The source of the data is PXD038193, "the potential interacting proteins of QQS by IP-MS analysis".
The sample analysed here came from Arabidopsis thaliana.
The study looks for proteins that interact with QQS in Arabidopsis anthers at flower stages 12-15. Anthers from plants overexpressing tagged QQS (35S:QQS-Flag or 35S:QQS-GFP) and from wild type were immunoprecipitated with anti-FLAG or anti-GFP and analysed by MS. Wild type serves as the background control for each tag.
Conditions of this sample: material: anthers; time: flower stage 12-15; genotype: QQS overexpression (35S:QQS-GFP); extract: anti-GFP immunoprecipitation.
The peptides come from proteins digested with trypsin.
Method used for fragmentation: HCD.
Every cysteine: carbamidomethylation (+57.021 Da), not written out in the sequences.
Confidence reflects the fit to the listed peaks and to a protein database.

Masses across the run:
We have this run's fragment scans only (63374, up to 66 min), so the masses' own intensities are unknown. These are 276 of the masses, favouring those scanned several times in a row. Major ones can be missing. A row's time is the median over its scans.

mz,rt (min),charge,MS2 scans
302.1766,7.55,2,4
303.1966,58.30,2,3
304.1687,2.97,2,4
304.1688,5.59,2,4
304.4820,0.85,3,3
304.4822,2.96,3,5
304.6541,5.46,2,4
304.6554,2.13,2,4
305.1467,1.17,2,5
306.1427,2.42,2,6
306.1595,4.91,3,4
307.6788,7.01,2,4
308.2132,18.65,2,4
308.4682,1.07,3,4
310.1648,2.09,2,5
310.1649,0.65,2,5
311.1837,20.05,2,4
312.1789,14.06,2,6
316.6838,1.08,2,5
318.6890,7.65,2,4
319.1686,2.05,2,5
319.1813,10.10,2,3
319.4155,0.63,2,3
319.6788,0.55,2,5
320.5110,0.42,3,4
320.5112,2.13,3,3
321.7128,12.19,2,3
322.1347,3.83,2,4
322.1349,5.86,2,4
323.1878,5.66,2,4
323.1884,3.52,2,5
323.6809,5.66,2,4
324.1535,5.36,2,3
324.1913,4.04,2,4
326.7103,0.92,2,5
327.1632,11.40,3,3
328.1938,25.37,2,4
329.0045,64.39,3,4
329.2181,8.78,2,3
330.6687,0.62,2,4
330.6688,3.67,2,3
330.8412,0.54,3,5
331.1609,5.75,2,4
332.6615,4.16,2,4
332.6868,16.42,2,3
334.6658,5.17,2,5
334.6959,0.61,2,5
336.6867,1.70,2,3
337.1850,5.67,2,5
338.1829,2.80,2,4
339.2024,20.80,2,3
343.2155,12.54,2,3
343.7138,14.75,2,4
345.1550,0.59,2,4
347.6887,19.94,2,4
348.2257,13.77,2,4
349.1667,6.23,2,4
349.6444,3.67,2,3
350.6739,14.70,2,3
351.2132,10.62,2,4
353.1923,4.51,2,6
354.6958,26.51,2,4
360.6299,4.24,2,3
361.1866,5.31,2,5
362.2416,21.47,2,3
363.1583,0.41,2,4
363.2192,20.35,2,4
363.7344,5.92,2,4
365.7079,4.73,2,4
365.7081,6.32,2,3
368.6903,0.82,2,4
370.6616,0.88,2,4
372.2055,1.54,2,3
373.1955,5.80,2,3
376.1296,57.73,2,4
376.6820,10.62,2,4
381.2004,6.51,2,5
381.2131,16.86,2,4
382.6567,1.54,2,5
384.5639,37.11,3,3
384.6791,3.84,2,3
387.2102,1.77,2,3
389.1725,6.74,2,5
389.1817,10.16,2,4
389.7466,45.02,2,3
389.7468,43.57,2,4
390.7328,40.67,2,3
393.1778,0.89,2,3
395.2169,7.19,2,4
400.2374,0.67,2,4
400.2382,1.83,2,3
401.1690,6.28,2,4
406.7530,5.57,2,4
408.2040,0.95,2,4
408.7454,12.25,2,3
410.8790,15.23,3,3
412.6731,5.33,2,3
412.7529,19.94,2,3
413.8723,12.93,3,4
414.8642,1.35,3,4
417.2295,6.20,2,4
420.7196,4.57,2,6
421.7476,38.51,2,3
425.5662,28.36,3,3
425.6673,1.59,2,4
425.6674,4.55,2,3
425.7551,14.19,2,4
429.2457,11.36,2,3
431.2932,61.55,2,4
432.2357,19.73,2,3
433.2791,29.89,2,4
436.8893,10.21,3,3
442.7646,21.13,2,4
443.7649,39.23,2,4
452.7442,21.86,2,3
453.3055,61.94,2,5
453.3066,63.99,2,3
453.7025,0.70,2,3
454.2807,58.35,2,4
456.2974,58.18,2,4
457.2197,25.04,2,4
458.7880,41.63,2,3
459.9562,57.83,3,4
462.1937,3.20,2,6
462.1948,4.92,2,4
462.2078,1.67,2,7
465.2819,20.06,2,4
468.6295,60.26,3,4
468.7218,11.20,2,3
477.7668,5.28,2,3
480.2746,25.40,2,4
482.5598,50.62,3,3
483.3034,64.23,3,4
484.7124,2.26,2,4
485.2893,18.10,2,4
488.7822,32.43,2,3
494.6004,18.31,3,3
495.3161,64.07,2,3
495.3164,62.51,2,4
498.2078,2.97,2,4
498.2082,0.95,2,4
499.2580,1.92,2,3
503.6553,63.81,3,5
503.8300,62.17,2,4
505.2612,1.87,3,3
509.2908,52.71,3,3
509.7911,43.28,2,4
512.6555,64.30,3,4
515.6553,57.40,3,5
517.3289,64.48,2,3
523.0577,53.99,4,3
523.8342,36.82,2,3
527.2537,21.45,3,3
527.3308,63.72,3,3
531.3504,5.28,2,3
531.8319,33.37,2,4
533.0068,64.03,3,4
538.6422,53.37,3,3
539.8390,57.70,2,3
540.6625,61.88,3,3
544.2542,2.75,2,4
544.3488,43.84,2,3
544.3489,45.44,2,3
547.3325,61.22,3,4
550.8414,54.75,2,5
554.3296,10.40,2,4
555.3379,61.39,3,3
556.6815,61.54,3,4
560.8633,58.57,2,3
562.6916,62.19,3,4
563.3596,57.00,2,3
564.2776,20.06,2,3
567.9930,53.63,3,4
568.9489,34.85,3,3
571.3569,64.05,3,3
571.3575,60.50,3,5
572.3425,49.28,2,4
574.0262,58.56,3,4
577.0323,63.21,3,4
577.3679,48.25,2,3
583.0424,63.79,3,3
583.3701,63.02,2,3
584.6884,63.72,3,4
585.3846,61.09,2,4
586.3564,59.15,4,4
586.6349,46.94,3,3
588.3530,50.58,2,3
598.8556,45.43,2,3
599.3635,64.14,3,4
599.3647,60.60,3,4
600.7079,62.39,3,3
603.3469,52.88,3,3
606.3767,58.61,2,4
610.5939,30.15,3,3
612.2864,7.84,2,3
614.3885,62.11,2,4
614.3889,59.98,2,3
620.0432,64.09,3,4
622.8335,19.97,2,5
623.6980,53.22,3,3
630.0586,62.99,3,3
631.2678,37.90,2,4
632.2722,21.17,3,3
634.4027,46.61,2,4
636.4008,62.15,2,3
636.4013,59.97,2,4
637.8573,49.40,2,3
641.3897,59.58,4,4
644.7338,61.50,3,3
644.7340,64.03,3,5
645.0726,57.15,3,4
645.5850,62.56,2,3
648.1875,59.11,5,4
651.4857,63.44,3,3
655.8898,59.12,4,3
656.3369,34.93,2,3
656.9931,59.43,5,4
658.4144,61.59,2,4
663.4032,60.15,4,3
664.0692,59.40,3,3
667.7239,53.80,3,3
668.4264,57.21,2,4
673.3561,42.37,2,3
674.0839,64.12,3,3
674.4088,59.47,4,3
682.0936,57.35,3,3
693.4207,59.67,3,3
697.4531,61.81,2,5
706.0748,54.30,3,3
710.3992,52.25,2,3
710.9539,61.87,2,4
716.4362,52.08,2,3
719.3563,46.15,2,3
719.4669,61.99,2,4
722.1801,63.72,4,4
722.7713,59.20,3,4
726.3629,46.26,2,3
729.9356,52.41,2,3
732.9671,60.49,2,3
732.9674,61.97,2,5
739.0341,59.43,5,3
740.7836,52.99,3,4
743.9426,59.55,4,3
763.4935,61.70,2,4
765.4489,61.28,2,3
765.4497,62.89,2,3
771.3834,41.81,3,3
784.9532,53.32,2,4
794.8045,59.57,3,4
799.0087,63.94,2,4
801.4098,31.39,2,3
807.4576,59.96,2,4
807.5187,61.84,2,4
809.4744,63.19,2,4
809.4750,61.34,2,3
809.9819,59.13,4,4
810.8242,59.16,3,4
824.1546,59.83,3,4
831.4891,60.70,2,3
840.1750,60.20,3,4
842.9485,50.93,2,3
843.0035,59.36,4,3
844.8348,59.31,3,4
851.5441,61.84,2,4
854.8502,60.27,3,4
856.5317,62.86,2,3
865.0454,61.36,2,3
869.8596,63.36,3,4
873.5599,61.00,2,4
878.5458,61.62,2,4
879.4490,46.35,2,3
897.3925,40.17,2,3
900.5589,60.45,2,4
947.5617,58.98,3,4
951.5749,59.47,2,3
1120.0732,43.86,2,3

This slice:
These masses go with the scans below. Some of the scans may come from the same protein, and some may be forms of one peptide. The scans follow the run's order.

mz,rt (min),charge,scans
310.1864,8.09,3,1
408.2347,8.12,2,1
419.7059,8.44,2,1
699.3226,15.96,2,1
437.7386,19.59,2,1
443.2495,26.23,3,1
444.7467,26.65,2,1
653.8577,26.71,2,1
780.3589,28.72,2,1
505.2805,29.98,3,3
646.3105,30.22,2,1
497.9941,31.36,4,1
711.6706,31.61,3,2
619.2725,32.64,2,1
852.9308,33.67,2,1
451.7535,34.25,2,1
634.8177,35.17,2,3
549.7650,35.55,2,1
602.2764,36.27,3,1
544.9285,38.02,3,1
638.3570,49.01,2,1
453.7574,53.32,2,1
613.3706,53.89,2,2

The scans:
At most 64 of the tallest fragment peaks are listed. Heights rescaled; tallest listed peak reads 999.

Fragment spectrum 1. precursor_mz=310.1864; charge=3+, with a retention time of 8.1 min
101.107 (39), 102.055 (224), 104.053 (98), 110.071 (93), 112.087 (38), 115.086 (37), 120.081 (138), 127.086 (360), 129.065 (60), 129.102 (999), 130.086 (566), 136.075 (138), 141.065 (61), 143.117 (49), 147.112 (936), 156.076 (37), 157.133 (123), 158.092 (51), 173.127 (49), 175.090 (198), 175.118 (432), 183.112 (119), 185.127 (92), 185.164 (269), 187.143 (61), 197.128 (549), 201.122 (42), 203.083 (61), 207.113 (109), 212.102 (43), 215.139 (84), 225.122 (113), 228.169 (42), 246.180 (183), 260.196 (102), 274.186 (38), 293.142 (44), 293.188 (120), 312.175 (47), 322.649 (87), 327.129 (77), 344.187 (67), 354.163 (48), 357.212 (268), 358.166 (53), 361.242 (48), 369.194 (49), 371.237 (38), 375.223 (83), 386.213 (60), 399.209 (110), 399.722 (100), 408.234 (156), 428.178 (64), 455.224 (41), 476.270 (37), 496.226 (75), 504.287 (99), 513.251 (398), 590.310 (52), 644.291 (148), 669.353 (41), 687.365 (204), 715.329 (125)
Fragment matches: 147.11 -> y1 | 260.20 -> y2 | 361.24 -> y3 | 476.27 -> y4 | 590.31 -> y5 | 687.37 -> y6 | 344.19 -> y6++ | 408.23 -> y7++ | 669.35 -> b6 | 129.10 -> y1-H2O | 130.09 -> y1-NH3 | 399.72 -> y7-NH3++ | 327.13 -> int(PND) | 428.18 -> int(PNDT) | 455.22 -> int(KPND) | 101.11 -> Imm-K
Leading candidate: IKPNDTIK
Confidence: high

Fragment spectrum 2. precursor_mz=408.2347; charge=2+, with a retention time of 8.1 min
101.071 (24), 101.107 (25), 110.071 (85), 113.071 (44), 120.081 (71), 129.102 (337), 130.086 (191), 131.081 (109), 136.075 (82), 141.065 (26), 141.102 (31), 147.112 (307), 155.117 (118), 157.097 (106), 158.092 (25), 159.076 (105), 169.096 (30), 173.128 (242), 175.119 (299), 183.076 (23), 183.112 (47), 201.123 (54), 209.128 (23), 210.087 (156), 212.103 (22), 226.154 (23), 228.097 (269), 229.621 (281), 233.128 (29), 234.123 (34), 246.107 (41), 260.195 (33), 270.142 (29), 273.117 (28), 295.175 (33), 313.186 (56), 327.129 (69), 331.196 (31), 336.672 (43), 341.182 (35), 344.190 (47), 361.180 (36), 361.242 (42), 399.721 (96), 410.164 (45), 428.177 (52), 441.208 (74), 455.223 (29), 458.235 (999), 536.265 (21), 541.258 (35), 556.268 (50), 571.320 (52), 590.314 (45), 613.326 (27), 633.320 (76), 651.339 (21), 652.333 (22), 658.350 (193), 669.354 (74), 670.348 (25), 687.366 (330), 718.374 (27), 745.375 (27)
Against scan 1, this peptide measures about 113.08 Da lighter. Recurring here: scan 1's y1, y2, y3, y5, y6 and y6++. Shifted by that mass: scan 1's b6 to 556.27 (b5 here).
Fragment matches: 147.11 -> y1 | 260.20 -> y2 | 361.24 -> y3 | 590.31 -> y5 | 687.37 -> y6 | 344.19 -> y6++ | 226.15 -> b2 | 455.22 -> b4 | 556.27 -> b5 | 669.35 -> b6 | 129.10 -> y1-H2O | 130.09 -> y1-NH3 | 670.35 -> y6-NH3 | 209.13 -> b2-NH3 | 651.34 -> b6-H2O | 652.33 -> b6-NH3 | 101.11 -> a1 | 399.72 -> precursor-NH3++ | 327.13 -> int(PND) | 428.18 -> int(PNDT) | 541.26 -> int(PNDTI)
Leading candidate: KPNDTIK
Confidence: fairly high

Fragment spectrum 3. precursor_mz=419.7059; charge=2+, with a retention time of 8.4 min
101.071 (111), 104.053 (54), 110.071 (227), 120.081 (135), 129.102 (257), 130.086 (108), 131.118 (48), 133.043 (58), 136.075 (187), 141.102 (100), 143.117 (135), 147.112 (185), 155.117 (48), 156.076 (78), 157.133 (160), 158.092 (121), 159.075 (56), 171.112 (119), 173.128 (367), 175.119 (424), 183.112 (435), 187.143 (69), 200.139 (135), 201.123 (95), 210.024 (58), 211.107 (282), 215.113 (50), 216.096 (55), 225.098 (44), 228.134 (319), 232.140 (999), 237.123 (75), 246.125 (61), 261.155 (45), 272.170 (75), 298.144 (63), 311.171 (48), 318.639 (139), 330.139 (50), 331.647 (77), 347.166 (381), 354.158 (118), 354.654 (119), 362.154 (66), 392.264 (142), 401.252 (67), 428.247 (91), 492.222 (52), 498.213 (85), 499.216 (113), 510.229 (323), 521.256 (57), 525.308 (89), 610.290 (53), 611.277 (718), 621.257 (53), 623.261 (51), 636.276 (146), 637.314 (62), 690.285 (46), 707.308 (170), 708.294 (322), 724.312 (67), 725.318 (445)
Fragment matches: 175.12 -> y1 | 232.14 -> y2 | 347.17 -> y3 | 510.23 -> y4 | 611.28 -> y5 | 725.32 -> y6 | 228.13 -> b2 | 158.09 -> y1-NH3 | 215.11 -> y2-NH3 | 330.14 -> y3-NH3 | 492.22 -> y4-H2O | 707.31 -> y6-H2O | 708.29 -> y6-NH3 | 354.16 -> y6-H2O++ | 354.65 -> y6-NH3++ | 211.11 -> b2-NH3 | 311.17 -> b3-H2O | 200.14 -> a2 | 216.10 -> int(NT) | 136.08 -> Imm-Y
Leading candidate: LNTYDGR
Confidence: high

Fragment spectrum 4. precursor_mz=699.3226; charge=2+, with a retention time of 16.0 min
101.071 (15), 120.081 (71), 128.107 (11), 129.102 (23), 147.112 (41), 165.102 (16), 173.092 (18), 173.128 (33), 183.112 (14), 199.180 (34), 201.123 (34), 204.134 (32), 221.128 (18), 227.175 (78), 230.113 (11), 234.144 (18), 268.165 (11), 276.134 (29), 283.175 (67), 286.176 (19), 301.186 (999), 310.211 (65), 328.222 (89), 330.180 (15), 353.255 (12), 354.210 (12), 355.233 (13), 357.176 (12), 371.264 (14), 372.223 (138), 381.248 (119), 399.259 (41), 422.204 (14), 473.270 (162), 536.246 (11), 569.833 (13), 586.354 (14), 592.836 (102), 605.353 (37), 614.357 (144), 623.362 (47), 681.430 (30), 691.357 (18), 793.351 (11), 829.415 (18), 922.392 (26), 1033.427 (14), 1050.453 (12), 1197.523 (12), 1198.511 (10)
Fragment matches: 147.11 -> y1 | 234.14 -> y2 | 422.20 -> y4 | 536.25 -> y5 | 793.35 -> y7 | 922.39 -> y8 | 1050.45 -> y9 | 1197.52 -> y10 | 201.12 -> b2 | 129.10 -> y1-H2O | 1033.43 -> y9-NH3 | 183.11 -> b2-H2O | 330.18 -> b3-H2O | 173.13 -> a2 | 101.07 -> Imm-Q | 120.08 -> Imm-F
Leading candidate: VTFQEQENGMSK
Confidence: fairly high

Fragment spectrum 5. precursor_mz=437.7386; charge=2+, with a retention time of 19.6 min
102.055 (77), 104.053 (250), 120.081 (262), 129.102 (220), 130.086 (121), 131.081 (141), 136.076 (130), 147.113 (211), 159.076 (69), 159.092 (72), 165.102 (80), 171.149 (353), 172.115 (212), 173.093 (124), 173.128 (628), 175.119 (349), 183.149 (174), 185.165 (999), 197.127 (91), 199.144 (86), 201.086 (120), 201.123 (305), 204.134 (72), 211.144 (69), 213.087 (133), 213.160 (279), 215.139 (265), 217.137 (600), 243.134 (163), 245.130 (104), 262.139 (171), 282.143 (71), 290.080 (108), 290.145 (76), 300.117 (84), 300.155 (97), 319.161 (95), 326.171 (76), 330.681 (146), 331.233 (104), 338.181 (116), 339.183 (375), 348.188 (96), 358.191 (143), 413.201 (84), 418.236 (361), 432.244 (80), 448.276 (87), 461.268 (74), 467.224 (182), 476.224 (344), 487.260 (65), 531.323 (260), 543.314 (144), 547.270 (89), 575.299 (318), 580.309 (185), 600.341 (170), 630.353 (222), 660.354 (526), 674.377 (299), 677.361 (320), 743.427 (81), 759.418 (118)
Fragment matches: 147.11 -> y1 | 331.23 -> y3 | 543.31 -> y5 | 630.35 -> y6 | 743.43 -> y7 | 245.13 -> b2 | 129.10 -> y1-H2O | 130.09 -> y1-NH3 | 201.12 -> y2-NH3 | 217.14 -> a2 | 104.05 -> Imm-M
Leading candidate: MLSPDIAK
Confidence: high

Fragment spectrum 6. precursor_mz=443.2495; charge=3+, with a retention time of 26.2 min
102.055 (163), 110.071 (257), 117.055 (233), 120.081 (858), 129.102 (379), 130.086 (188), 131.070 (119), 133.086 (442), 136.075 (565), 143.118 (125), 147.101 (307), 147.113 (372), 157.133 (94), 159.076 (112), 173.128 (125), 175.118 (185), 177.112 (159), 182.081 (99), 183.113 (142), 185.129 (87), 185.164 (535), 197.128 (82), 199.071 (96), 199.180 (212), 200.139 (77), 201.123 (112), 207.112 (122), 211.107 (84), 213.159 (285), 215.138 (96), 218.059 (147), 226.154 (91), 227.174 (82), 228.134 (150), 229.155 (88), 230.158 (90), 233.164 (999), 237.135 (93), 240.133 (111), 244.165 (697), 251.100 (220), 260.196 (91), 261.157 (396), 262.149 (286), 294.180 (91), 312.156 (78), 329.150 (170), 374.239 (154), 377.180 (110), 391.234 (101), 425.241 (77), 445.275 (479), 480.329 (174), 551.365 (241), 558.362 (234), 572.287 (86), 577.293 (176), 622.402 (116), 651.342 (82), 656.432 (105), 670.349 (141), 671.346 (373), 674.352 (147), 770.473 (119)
Fragment matches: 175.12 -> y1 | 262.15 -> y2 | 377.18 -> y3 | 577.29 -> y5 | 480.33 -> b4 | 551.37 -> b5 | 622.40 -> b6 | 102.06 -> Imm-E
Leading candidate: RLPLAAESLDSR
Confidence: fairly high

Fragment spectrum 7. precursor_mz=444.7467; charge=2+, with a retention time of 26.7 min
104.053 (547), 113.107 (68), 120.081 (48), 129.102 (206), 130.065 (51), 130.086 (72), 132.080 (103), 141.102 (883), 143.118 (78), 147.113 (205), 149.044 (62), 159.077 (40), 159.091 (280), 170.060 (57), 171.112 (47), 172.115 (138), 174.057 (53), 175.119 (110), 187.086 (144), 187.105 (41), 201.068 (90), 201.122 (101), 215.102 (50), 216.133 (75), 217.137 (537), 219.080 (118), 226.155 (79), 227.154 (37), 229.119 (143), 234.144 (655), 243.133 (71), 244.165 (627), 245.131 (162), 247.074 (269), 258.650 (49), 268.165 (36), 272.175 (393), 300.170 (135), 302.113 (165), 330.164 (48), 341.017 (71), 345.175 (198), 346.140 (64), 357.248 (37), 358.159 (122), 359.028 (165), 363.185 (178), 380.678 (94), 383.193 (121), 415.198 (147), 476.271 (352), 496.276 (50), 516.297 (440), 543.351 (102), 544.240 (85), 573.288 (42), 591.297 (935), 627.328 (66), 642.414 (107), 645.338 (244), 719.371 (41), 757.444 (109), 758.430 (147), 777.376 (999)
Fragment matches: 147.11 -> y1 | 244.17 -> y2 | 357.25 -> y3 | 543.35 -> y5 | 272.18 -> y5++ | 642.41 -> y6 | 757.44 -> y7 | 247.07 -> b2 | 346.14 -> b3 | 645.34 -> b6 | 129.10 -> y1-H2O | 130.09 -> y1-NH3 | 226.16 -> y2-H2O | 627.33 -> b6-H2O | 219.08 -> a2 | 104.05 -> Imm-M
Leading candidate: MDVVSIPK
Confidence: high

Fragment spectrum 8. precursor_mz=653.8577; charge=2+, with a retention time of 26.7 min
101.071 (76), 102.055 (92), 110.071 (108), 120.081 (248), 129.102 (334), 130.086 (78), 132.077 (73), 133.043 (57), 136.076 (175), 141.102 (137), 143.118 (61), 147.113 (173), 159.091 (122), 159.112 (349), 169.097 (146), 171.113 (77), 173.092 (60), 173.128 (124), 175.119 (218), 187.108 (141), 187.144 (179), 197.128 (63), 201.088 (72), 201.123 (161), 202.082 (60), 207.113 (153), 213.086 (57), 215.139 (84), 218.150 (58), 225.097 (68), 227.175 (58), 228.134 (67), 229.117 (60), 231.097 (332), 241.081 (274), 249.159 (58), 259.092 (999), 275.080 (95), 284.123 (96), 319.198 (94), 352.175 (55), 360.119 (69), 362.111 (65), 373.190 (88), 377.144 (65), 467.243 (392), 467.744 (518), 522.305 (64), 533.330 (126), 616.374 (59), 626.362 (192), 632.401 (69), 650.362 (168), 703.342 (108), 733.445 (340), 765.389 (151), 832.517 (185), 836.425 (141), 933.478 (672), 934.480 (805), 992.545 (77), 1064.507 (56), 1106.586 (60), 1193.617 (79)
Fragment matches: 147.11 -> y1 | 218.15 -> y2 | 319.20 -> y3 | 533.33 -> y5 | 632.40 -> y6 | 733.45 -> y7 | 832.52 -> y8 | 992.55 -> y9 | 1106.59 -> y10 | 1193.62 -> y11 | 201.12 -> b2 | 129.10 -> y1-H2O | 130.09 -> y1-NH3 | 173.13 -> a2 | 133.04 -> Imm-C(cam)
Leading candidate: ISNCVTVTLTAK
Confidence: high

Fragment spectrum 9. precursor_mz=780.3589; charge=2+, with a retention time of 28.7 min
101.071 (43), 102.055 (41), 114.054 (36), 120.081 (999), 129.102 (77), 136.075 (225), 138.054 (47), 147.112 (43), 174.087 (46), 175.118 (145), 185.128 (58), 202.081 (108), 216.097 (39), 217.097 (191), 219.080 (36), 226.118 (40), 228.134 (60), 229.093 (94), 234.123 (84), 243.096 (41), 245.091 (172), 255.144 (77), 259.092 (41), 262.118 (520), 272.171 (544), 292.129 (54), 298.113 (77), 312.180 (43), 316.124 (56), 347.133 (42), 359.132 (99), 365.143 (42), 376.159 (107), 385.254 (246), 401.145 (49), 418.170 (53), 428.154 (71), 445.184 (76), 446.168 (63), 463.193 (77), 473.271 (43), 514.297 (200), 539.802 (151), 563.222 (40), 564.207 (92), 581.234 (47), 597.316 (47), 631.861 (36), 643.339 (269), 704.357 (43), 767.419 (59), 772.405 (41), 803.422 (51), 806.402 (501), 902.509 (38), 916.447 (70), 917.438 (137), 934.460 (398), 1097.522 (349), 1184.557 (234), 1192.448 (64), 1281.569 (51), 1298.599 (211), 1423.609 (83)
Fragment matches: 175.12 -> y1 | 272.17 -> y2 | 385.25 -> y3 | 514.30 -> y4 | 643.34 -> y5 | 806.40 -> y6 | 934.46 -> y7 | 1097.52 -> y8 | 1184.56 -> y9 | 1298.60 -> y10 | 262.12 -> b2 | 376.16 -> b3 | 463.19 -> b4 | 255.14 -> y2-NH3 | 916.45 -> y7-H2O | 917.44 -> y7-NH3 | 1281.57 -> y10-NH3 | 245.09 -> b2-NH3 | 359.13 -> b3-NH3 | 445.18 -> b4-H2O | 446.17 -> b4-NH3 | 234.12 -> a2 | 174.09 -> int(NS-CO) | 202.08 -> int(NS) | 229.09 -> int(NN) | 259.09 -> int(EE) | 292.13 -> int(YQ) | 298.11 -> int(NNS-H2O) | 316.12 -> int(NNS) | 347.13 -> int(NSY-H2O) | 365.14 -> int(NSY) | 101.07 -> Imm-Q | 102.06 -> Imm-E | 120.08 -> Imm-F | 136.08 -> Imm-Y
Leading candidate: FNNSYQYEELPR
Confidence: high

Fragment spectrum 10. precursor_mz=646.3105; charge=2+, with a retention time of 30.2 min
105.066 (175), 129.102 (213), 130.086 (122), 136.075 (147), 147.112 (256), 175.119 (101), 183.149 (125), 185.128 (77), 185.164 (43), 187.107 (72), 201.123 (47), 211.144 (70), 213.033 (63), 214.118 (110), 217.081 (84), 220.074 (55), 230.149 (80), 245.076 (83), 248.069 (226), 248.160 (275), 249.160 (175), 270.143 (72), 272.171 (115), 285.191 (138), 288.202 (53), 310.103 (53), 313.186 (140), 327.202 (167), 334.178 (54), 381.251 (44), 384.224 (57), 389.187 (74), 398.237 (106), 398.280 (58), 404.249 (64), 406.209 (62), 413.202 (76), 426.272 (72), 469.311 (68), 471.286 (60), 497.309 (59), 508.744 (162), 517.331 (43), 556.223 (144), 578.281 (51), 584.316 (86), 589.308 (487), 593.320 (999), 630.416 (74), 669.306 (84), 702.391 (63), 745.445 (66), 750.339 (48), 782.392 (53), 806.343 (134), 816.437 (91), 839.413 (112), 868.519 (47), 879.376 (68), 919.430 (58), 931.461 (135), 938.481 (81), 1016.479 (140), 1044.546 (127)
Fragment matches: 175.12 -> y1 | 272.17 -> y2 | 589.31 -> y5 | 702.39 -> y6 | 816.44 -> y7 | 931.46 -> y8 | 1044.55 -> y9 | 248.07 -> b2 | 220.07 -> a2 | 136.08 -> Imm-Y
Leading candidate: SCLDNLPGYPR
Confidence: high

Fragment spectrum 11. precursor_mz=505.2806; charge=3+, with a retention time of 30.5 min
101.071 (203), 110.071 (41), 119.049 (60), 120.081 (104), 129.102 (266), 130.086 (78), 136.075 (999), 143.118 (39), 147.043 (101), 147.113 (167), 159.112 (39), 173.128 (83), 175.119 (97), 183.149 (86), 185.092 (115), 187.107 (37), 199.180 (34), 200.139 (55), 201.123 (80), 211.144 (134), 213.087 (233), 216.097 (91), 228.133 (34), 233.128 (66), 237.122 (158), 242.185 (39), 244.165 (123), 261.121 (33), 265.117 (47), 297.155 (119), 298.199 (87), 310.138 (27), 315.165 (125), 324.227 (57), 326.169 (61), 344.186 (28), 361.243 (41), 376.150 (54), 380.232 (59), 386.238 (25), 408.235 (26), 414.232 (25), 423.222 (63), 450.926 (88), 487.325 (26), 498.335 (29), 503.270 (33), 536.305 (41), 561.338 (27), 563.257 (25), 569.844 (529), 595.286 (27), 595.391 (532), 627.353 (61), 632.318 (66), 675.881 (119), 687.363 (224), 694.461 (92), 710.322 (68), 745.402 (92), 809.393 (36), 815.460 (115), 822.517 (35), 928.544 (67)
Compared with scan 1, the neutral mass is about 585.28 Da heavier. Recurring here: that scan's y1, y3, y6, y6++ and y7++.
Fragment matches: 147.11 -> y1 | 361.24 -> y3 | 687.36 -> y6 | 344.19 -> y6++ | 815.46 -> y7 | 408.24 -> y7++ | 928.54 -> y8 | 569.84 -> y10++ | 380.23 -> y10+++ | 627.35 -> y11++ | 675.88 -> y12++ | 450.93 -> y12+++ | 261.12 -> b2 | 376.15 -> b3 | 414.23 -> b7++ | 129.10 -> y1-H2O | 130.09 -> y1-NH3 | 242.19 -> y2-H2O | 561.34 -> y10-NH3++ | 233.13 -> a2 | 310.14 -> int(PDP) | 324.23 -> int(PLI) | 326.17 -> int(DPL) | 423.22 -> int(PDPL) | 536.31 -> int(PDPLI) | 136.08 -> Imm-Y
Leading candidate: YPDPLIKPNDTIK
Confidence: high

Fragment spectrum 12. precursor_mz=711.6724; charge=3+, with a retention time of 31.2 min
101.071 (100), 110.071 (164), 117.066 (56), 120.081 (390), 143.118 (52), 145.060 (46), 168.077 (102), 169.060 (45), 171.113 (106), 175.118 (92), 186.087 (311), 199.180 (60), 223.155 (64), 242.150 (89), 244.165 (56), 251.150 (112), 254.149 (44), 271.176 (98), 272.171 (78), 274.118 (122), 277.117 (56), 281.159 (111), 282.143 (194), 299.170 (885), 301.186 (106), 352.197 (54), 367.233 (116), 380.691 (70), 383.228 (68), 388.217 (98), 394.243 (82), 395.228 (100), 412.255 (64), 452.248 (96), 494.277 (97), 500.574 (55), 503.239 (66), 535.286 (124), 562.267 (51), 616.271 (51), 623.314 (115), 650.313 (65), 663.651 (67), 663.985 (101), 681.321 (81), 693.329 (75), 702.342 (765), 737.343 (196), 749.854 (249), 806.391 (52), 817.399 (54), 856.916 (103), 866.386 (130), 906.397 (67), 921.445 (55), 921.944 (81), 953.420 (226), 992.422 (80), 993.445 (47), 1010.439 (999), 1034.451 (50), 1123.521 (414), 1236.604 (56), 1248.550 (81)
Fragment matches: 175.12 -> y1 | 494.28 -> y4 | 623.31 -> y5 | 380.69 -> y6++ | 817.40 -> y7 | 503.24 -> y9++ | 1248.55 -> y11 | 681.32 -> y12++ | 749.85 -> y13++ | 806.39 -> y14++ | 856.92 -> y15++ | 921.45 -> y16++ | 663.65 -> y17+++ | 145.06 -> b2 | 616.27 -> y11-NH3++ | 274.12 -> b3-H2O | 117.07 -> a2 | 352.20 -> int(TIH) | 101.07 -> Imm-Q | 110.07 -> Imm-H | 120.08 -> Imm-F | 663.99 -> y17+++ 13C | 921.94 -> y16++ 13C
Leading candidate: GSFETIHIQDSTGHEFATR
Confidence: high
Likely also present: QGLLGSESDFSGPK, charge 2, m/z 711.35; its peaks: 186.09 -> b2 | 244.17 -> y2 | 299.17 -> b3 | 301.19 -> y3 | 388.22 -> y4 | 412.26 -> b4 | 535.29 -> y5 | 650.31 -> y6 | 737.34 -> y7 | 866.39 -> y8 | 953.42 -> y9 | 1010.44 -> y10 | 1123.52 -> y11 | 1236.60 -> y12

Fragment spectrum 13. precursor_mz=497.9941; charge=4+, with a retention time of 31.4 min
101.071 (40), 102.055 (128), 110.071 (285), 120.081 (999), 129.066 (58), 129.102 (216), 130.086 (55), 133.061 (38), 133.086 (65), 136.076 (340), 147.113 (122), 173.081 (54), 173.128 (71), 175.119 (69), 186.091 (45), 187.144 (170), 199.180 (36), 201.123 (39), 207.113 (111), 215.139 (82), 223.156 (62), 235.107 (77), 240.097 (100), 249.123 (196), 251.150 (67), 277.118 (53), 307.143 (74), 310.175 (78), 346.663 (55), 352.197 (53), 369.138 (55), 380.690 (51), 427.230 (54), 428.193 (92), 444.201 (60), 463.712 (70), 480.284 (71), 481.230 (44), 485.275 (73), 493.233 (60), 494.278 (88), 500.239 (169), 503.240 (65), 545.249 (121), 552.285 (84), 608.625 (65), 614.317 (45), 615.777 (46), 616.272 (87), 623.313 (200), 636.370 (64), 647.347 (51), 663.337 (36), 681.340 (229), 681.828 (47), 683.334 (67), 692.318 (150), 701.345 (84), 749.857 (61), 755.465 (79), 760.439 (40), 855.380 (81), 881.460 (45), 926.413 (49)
Compared with scan 12, this peptide measures about 144.05 Da lighter. Recurring here: that scan's y1, y5, y6++, y9++ and y13++.
Fragment matches: 175.12 -> y1 | 623.31 -> y5 | 380.69 -> y6++ | 503.24 -> y9++ | 749.86 -> y13++ | 500.24 -> y13+++ | 277.12 -> b2 | 615.78 -> y11-H2O++ | 616.27 -> y11-NH3++ | 249.12 -> a2 | 352.20 -> int(TIH) | 101.07 -> Imm-Q | 102.06 -> Imm-E | 110.07 -> Imm-H | 120.08 -> Imm-F
Leading candidate: FETIHIQDSTGHEFATR
Confidence: fairly high

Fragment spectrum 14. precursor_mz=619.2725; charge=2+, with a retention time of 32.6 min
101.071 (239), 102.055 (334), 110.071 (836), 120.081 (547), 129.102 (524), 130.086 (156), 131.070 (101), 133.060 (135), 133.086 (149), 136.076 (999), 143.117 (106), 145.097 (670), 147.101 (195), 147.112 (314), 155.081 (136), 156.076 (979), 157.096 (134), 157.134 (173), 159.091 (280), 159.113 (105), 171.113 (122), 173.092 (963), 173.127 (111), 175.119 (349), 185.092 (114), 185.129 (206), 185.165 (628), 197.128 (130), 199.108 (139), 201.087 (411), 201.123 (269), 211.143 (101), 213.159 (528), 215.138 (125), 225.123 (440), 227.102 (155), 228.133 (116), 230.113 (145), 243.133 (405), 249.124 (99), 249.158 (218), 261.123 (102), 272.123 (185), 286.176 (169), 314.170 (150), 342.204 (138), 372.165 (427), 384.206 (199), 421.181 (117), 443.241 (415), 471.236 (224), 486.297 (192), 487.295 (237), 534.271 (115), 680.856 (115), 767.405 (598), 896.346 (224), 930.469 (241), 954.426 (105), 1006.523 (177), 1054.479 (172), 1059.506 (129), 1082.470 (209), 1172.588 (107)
Fragment matches: no ion series assigned
Leading candidate: unknown

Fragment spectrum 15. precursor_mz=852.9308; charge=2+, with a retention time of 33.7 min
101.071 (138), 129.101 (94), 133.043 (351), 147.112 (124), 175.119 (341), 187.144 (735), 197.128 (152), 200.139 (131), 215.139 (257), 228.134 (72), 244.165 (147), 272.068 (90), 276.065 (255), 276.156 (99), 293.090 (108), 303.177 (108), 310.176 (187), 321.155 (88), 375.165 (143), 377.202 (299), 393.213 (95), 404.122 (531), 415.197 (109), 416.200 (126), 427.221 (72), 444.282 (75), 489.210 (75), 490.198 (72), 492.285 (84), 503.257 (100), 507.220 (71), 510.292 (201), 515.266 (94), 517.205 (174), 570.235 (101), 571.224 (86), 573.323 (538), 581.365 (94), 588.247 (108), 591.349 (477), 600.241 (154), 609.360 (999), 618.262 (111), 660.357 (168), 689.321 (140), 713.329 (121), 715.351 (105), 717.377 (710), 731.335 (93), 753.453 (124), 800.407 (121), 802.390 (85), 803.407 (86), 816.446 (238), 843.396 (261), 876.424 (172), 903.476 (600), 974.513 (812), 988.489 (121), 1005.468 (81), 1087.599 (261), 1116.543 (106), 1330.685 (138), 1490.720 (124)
Fragment matches: 147.11 -> y1 | 276.16 -> y2 | 377.20 -> y3 | 573.32 -> y5 | 660.36 -> y6 | 717.38 -> y7 | 816.45 -> y8 | 903.48 -> y9 | 974.51 -> y10 | 1087.60 -> y11 | 1330.69 -> y13 | 1490.72 -> y14 | 215.14 -> b2 | 375.17 -> b3 | 490.20 -> b4 | 618.26 -> b5 | 731.34 -> b6 | 988.49 -> b9 | 129.10 -> y1-H2O | 197.13 -> b2-H2O | 600.24 -> b5-H2O | 713.33 -> b6-H2O | 187.14 -> a2 | 276.07 -> int(CD) | 404.12 -> int(CDQ) | 427.22 -> int(PVTE) | 517.21 -> int(ICDQ) | 101.07 -> Imm-Q | 133.04 -> Imm-C(cam)
Leading candidate: TICDQLASVGSPVTEK
Confidence: high

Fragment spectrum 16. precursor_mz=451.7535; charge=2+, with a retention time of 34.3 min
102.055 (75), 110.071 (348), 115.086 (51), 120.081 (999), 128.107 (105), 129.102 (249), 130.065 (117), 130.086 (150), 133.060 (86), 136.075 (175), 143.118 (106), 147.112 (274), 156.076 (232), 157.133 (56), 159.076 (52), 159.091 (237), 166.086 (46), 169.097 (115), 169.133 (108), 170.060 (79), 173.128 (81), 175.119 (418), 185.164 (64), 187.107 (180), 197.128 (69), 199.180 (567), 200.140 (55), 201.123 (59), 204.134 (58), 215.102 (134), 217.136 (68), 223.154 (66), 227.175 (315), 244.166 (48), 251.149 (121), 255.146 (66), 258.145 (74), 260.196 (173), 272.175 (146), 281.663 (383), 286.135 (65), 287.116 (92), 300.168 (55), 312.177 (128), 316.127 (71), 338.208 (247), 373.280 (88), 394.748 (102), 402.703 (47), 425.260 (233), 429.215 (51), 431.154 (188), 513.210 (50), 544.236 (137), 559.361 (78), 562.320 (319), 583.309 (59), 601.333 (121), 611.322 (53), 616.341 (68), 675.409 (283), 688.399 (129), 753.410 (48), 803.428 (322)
Fragment matches: 147.11 -> y1 | 260.20 -> y2 | 373.28 -> y3 | 559.36 -> y4 | 688.40 -> y5 | 803.43 -> y6 | 215.10 -> b2 | 129.10 -> y1-H2O | 130.09 -> y1-NH3 | 187.11 -> a2 | 102.06 -> Imm-E | 159.09 -> Imm-W
Leading candidate: VDEWLLK
Confidence: high

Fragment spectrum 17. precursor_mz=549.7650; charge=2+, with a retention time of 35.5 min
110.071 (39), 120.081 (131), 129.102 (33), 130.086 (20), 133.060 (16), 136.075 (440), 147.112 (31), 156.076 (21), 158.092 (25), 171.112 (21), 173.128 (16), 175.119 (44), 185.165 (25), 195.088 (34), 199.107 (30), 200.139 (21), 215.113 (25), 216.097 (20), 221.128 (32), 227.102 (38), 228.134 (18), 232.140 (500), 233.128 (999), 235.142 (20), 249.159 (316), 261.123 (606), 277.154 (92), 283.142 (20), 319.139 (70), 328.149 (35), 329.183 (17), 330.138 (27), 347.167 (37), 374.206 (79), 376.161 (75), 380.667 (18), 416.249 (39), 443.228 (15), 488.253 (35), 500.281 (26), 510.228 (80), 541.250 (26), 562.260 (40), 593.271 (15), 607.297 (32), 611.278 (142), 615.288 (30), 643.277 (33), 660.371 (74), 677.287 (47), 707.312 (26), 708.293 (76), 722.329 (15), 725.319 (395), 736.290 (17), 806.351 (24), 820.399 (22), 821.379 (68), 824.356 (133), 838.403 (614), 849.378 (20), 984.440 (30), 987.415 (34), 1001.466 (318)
Against scan 3, this peptide measures about 260.12 Da heavier. Recurring here: that scan's y1, y2, y3, y4, y5 and y6. Moved by the same mass: that scan's b2 to 488.25 (b4 here).
Fragment matches: 175.12 -> y1 | 232.14 -> y2 | 347.17 -> y3 | 510.23 -> y4 | 611.28 -> y5 | 725.32 -> y6 | 838.40 -> y7 | 1001.47 -> y8 | 261.12 -> b2 | 374.21 -> b3 | 488.25 -> b4 | 158.09 -> y1-NH3 | 215.11 -> y2-NH3 | 330.14 -> y3-NH3 | 593.27 -> y5-H2O | 707.31 -> y6-H2O | 708.29 -> y6-NH3 | 820.40 -> y7-H2O | 821.38 -> y7-NH3 | 984.44 -> y8-NH3 | 849.38 -> b7-H2O | 233.13 -> a2 | 541.25 -> precursor-NH3++ | 200.14 -> int(LN-CO) | 216.10 -> int(NT) | 228.13 -> int(LN) | 249.16 -> int(YL-CO) | 277.15 -> int(YL) | 329.18 -> int(LNT) | 136.08 -> Imm-Y
Leading candidate: PYLNTYDGR
Confidence: high

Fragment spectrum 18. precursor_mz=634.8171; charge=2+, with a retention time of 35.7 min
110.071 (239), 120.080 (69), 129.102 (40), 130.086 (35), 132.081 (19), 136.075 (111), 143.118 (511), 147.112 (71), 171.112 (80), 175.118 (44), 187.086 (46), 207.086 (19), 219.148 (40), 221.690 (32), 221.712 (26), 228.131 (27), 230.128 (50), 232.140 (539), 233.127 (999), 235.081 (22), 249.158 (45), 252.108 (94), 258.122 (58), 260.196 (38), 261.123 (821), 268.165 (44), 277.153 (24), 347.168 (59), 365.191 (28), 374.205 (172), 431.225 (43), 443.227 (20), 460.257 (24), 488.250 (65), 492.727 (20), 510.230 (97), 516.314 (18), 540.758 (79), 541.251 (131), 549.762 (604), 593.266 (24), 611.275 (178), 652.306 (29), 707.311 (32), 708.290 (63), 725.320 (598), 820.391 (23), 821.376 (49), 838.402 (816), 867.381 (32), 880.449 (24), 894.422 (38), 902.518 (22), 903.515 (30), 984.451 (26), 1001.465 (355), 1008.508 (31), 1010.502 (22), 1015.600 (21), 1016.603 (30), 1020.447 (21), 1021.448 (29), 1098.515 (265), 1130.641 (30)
Compared with scan 17, this peptide measures about 170.10 Da heavier. Shared peaks include scan 17's y1, y2, y3, y4, y5, y6, y7 and y8. Moved by the same mass: scan 17's b2 to 431.23 (b4 here).
Fragment matches: 175.12 -> y1 | 232.14 -> y2 | 347.17 -> y3 | 510.23 -> y4 | 611.28 -> y5 | 725.32 -> y6 | 838.40 -> y7 | 1001.47 -> y8 | 1098.52 -> y9 | 549.76 -> y9++ | 171.11 -> b2 | 268.17 -> b3 | 431.23 -> b4 | 593.27 -> y5-H2O | 707.31 -> y6-H2O | 708.29 -> y6-NH3 | 820.39 -> y7-H2O | 821.38 -> y7-NH3 | 492.73 -> y8-NH3++ | 540.76 -> y9-H2O++ | 541.25 -> y9-NH3++ | 143.12 -> a2 | 233.13 -> int(PY-CO) | 249.16 -> int(YL-CO) | 261.12 -> int(PY) | 277.15 -> int(YL) | 374.21 -> int(IPY) | 488.25 -> int(PYLN) | 136.08 -> Imm-Y
Leading candidate: GIPYLNTYDGR
Confidence: high

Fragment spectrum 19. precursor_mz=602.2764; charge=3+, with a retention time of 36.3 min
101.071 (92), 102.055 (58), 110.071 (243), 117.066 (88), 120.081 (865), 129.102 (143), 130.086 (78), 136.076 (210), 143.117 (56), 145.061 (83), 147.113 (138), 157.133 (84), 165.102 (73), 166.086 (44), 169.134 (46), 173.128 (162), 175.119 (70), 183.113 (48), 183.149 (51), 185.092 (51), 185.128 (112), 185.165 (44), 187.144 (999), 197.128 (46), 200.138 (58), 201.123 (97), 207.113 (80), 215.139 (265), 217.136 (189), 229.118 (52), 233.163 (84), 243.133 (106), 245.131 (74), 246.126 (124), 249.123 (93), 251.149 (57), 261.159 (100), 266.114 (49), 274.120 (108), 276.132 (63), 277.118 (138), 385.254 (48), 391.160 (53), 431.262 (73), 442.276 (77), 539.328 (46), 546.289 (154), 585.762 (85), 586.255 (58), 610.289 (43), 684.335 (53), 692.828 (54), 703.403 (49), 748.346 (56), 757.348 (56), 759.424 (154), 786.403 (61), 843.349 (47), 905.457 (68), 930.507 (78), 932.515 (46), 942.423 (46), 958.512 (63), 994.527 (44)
Against scan 12, this peptide measures about 328.19 Da lighter. The peaks in common include scan 12's b2. Shifted by that mass, divided by the ion's charge: scan 12's y4 to 166.09 (y1 here), y13++ to 585.76 (y10++ here), y15++ to 692.83 (y12++ here), y16++ to 757.35 (y13++ here).
Fragment matches: 166.09 -> y1 | 585.76 -> y10++ | 692.83 -> y12++ | 757.35 -> y13++ | 145.06 -> b2 | 277.12 -> y2-H2O | 748.35 -> y13-H2O++ | 274.12 -> b3-H2O | 117.07 -> a2 | 101.07 -> Imm-Q | 102.06 -> Imm-E | 110.07 -> Imm-H | 120.08 -> Imm-F
Leading candidate: GSFETIHIQDSTGHEF
Confidence: fairly high

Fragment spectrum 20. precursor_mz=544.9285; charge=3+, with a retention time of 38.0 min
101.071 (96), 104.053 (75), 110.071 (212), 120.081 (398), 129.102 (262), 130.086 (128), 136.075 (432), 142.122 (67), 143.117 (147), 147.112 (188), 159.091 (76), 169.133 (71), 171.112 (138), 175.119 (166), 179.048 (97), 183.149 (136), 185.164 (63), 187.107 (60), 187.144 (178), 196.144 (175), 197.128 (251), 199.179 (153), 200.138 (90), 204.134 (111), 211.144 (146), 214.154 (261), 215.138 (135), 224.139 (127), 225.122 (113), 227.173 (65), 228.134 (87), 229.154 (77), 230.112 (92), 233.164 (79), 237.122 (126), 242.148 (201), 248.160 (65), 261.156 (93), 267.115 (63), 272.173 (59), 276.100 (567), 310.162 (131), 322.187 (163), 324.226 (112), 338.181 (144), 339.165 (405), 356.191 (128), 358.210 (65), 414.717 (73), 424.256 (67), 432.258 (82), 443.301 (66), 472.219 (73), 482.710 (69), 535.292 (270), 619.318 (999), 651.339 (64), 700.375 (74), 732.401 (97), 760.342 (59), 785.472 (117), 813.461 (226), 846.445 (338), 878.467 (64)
Fragment matches: 147.11 -> y1 | 760.34 -> y12++ | 215.14 -> b2 | 129.10 -> y1-H2O | 130.09 -> y1-NH3 | 197.13 -> b2-H2O | 187.14 -> a2 | 104.05 -> Imm-M | 110.07 -> Imm-H | 120.08 -> Imm-F | 136.08 -> Imm-Y
Leading candidate: ITYDSTLHFYNMK
Confidence: low

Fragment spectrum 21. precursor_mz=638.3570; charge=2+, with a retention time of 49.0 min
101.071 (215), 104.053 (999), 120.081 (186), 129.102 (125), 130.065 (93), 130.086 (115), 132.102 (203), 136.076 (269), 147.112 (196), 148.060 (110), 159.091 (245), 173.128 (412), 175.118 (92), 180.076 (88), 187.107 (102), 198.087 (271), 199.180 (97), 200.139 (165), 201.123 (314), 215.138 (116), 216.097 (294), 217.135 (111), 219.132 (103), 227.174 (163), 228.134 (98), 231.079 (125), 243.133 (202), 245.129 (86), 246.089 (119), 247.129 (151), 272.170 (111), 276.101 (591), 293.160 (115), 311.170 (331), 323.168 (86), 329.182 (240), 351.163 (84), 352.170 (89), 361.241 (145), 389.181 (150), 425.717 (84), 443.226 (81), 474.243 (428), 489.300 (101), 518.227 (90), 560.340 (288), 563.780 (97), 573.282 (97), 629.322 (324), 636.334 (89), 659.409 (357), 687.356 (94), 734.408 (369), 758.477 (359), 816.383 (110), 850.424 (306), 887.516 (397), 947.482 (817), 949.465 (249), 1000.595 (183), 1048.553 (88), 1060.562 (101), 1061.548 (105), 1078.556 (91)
Fragment matches: 147.11 -> y1 | 361.24 -> y3 | 489.30 -> y4 | 560.34 -> y5 | 659.41 -> y6 | 758.48 -> y7 | 887.52 -> y8 | 1000.60 -> y9 | 276.10 -> b3 | 389.18 -> b4 | 518.23 -> b5 | 129.10 -> y1-H2O | 130.09 -> y1-NH3 | 101.07 -> Imm-Q | 104.05 -> Imm-M
Leading candidate: SGMLEVVAQTIK
Confidence: fairly high

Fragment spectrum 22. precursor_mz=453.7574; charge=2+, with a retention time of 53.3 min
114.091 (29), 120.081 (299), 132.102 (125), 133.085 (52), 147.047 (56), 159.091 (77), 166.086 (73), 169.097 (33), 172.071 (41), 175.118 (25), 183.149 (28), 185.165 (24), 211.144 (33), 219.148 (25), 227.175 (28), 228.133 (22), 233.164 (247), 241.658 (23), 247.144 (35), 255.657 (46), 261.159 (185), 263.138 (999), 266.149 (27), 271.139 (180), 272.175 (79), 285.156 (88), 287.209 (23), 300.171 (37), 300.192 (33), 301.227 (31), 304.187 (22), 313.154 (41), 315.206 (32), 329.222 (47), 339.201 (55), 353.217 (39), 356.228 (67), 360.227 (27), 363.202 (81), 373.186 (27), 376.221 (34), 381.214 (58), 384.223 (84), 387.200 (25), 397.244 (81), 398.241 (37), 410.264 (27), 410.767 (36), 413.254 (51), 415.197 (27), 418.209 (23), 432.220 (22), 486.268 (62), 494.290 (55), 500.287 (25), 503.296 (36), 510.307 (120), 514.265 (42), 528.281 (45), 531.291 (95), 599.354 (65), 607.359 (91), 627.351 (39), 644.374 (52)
Fragment matches: 166.09 -> y1 | 263.14 -> y2 | 376.22 -> y3 | 261.16 -> b2 | 360.23 -> b3 | 531.29 -> b5 | 644.37 -> b6 | 514.27 -> b5-NH3 | 627.35 -> b6-NH3 | 233.16 -> a2 | 503.30 -> a5 | 172.07 -> int(GN) | 183.15 -> int(LP-CO) | 211.14 -> int(LP) | 219.15 -> int(FV-CO) | 228.13 -> int(NL) | 247.14 -> int(FV) | 271.14 -> int(VGN) | 285.16 -> int(GNL) | 384.22 -> int(VGNL) | 418.21 -> int(FVGN) | 120.08 -> Imm-F
Leading candidate: LFVGNLPF
Confidence: fairly high

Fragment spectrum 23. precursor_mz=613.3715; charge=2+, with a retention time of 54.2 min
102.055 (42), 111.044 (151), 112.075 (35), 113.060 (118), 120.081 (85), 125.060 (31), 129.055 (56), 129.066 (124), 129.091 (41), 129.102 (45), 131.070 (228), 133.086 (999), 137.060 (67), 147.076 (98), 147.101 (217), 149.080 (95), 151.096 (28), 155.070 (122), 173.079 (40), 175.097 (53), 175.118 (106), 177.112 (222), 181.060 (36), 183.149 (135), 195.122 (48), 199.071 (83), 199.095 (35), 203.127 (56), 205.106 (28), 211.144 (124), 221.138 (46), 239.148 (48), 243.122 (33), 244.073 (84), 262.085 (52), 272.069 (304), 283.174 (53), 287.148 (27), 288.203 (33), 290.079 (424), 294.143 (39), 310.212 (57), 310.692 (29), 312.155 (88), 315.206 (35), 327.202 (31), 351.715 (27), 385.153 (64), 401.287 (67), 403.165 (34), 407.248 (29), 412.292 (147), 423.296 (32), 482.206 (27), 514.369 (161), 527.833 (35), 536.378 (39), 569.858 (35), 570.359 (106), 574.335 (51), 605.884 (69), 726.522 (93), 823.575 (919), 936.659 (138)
Fragment matches: 175.12 -> y1 | 288.20 -> y2 | 401.29 -> y3 | 514.37 -> y4 | 726.52 -> y6 | 823.58 -> y7 | 412.29 -> y7++ | 936.66 -> y8 | 290.08 -> b2 | 403.17 -> b3 | 272.07 -> b2-H2O | 385.15 -> b3-H2O | 482.21 -> b4-H2O | 102.06 -> a1 | 262.09 -> a2 | 310.21 -> int(PLV) | 423.30 -> int(LPLV) | 536.38 -> int(PLVLI)
Leading candidate: ECLPLVLIIR
Confidence: high

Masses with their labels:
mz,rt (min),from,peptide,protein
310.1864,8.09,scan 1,IKPNDTIK,RPS4D (or a close relative)
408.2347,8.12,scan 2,KPNDTIK,RPS4D (or a close relative)
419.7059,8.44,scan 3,LNTYDGR,RPS4D (or a close relative)
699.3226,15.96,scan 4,VTFQEQENGMSK,SEC24A
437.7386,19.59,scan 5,MLSPDIAK,SEC24A
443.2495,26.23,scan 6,RLPLAAESLDSR,SEC24A
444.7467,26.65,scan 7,MDVVSIPK,RPS4D (or a close relative)
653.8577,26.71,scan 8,ISNCVTVTLTAK,Putative retroelement pol polyprotein (Q9SLL4)
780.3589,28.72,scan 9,FNNSYQYEELPR,Putative retroelement pol polyprotein (Q9SLL4)
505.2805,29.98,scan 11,YPDPLIKPNDTIK,RPS4D (or a close relative)
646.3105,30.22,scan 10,SCLDNLPGYPR,SEC24A
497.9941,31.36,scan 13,FETIHIQDSTGHEFATR,RPS4D (or a close relative)
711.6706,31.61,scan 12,GSFETIHIQDSTGHEFATR,RPS4D (or a close relative)
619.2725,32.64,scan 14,not assigned,-
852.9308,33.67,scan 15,TICDQLASVGSPVTEK,Putative retroelement pol polyprotein (Q9SLL4)
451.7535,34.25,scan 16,VDEWLLK,SEC24A
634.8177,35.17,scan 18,GIPYLNTYDGR,RPS4D (or a close relative)
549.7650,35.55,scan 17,PYLNTYDGR,RPS4D (or a close relative)
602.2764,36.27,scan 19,GSFETIHIQDSTGHEF,RPS4D (or a close relative)
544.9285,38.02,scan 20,ITYDSTLHFYNMK (only a guess),"SEC24A, if the peptide is right"
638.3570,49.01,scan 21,SGMLEVVAQTIK,SEC24A
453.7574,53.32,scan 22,LFVGNLPF,CP29B
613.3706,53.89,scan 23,ECLPLVLIIR,RPS4D (or a close relative)

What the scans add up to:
- Scans 1, 2, 3, 7, 11, 12, 13, 17, 18, 19 and 23: 11 peptides of Small ribosomal subunit protein eS4x (RPS4D, Q8VYK6). These scans cover residues 40-49, 87-94, 135-145, 149-161 and 203-221 of its 262 residues. Each could also come from a close relative.
- Scans 4, 5, 6, 10, 16 and 21: 6 peptides of Protein transport protein SEC24 A (SEC24A, Q9SFU0). These scans cover residues 461-483, 893-899, 913-924, 942-949 and 963-974 of its 1038 residues. Scan 20 may belong here too.
- Scans 8, 9 and 15: 3 peptides of Putative retroelement pol polyprotein (At2g06950, Q9SLL4). These scans cover residues 11-22, 149-164 and 303-314 of its 1402 residues.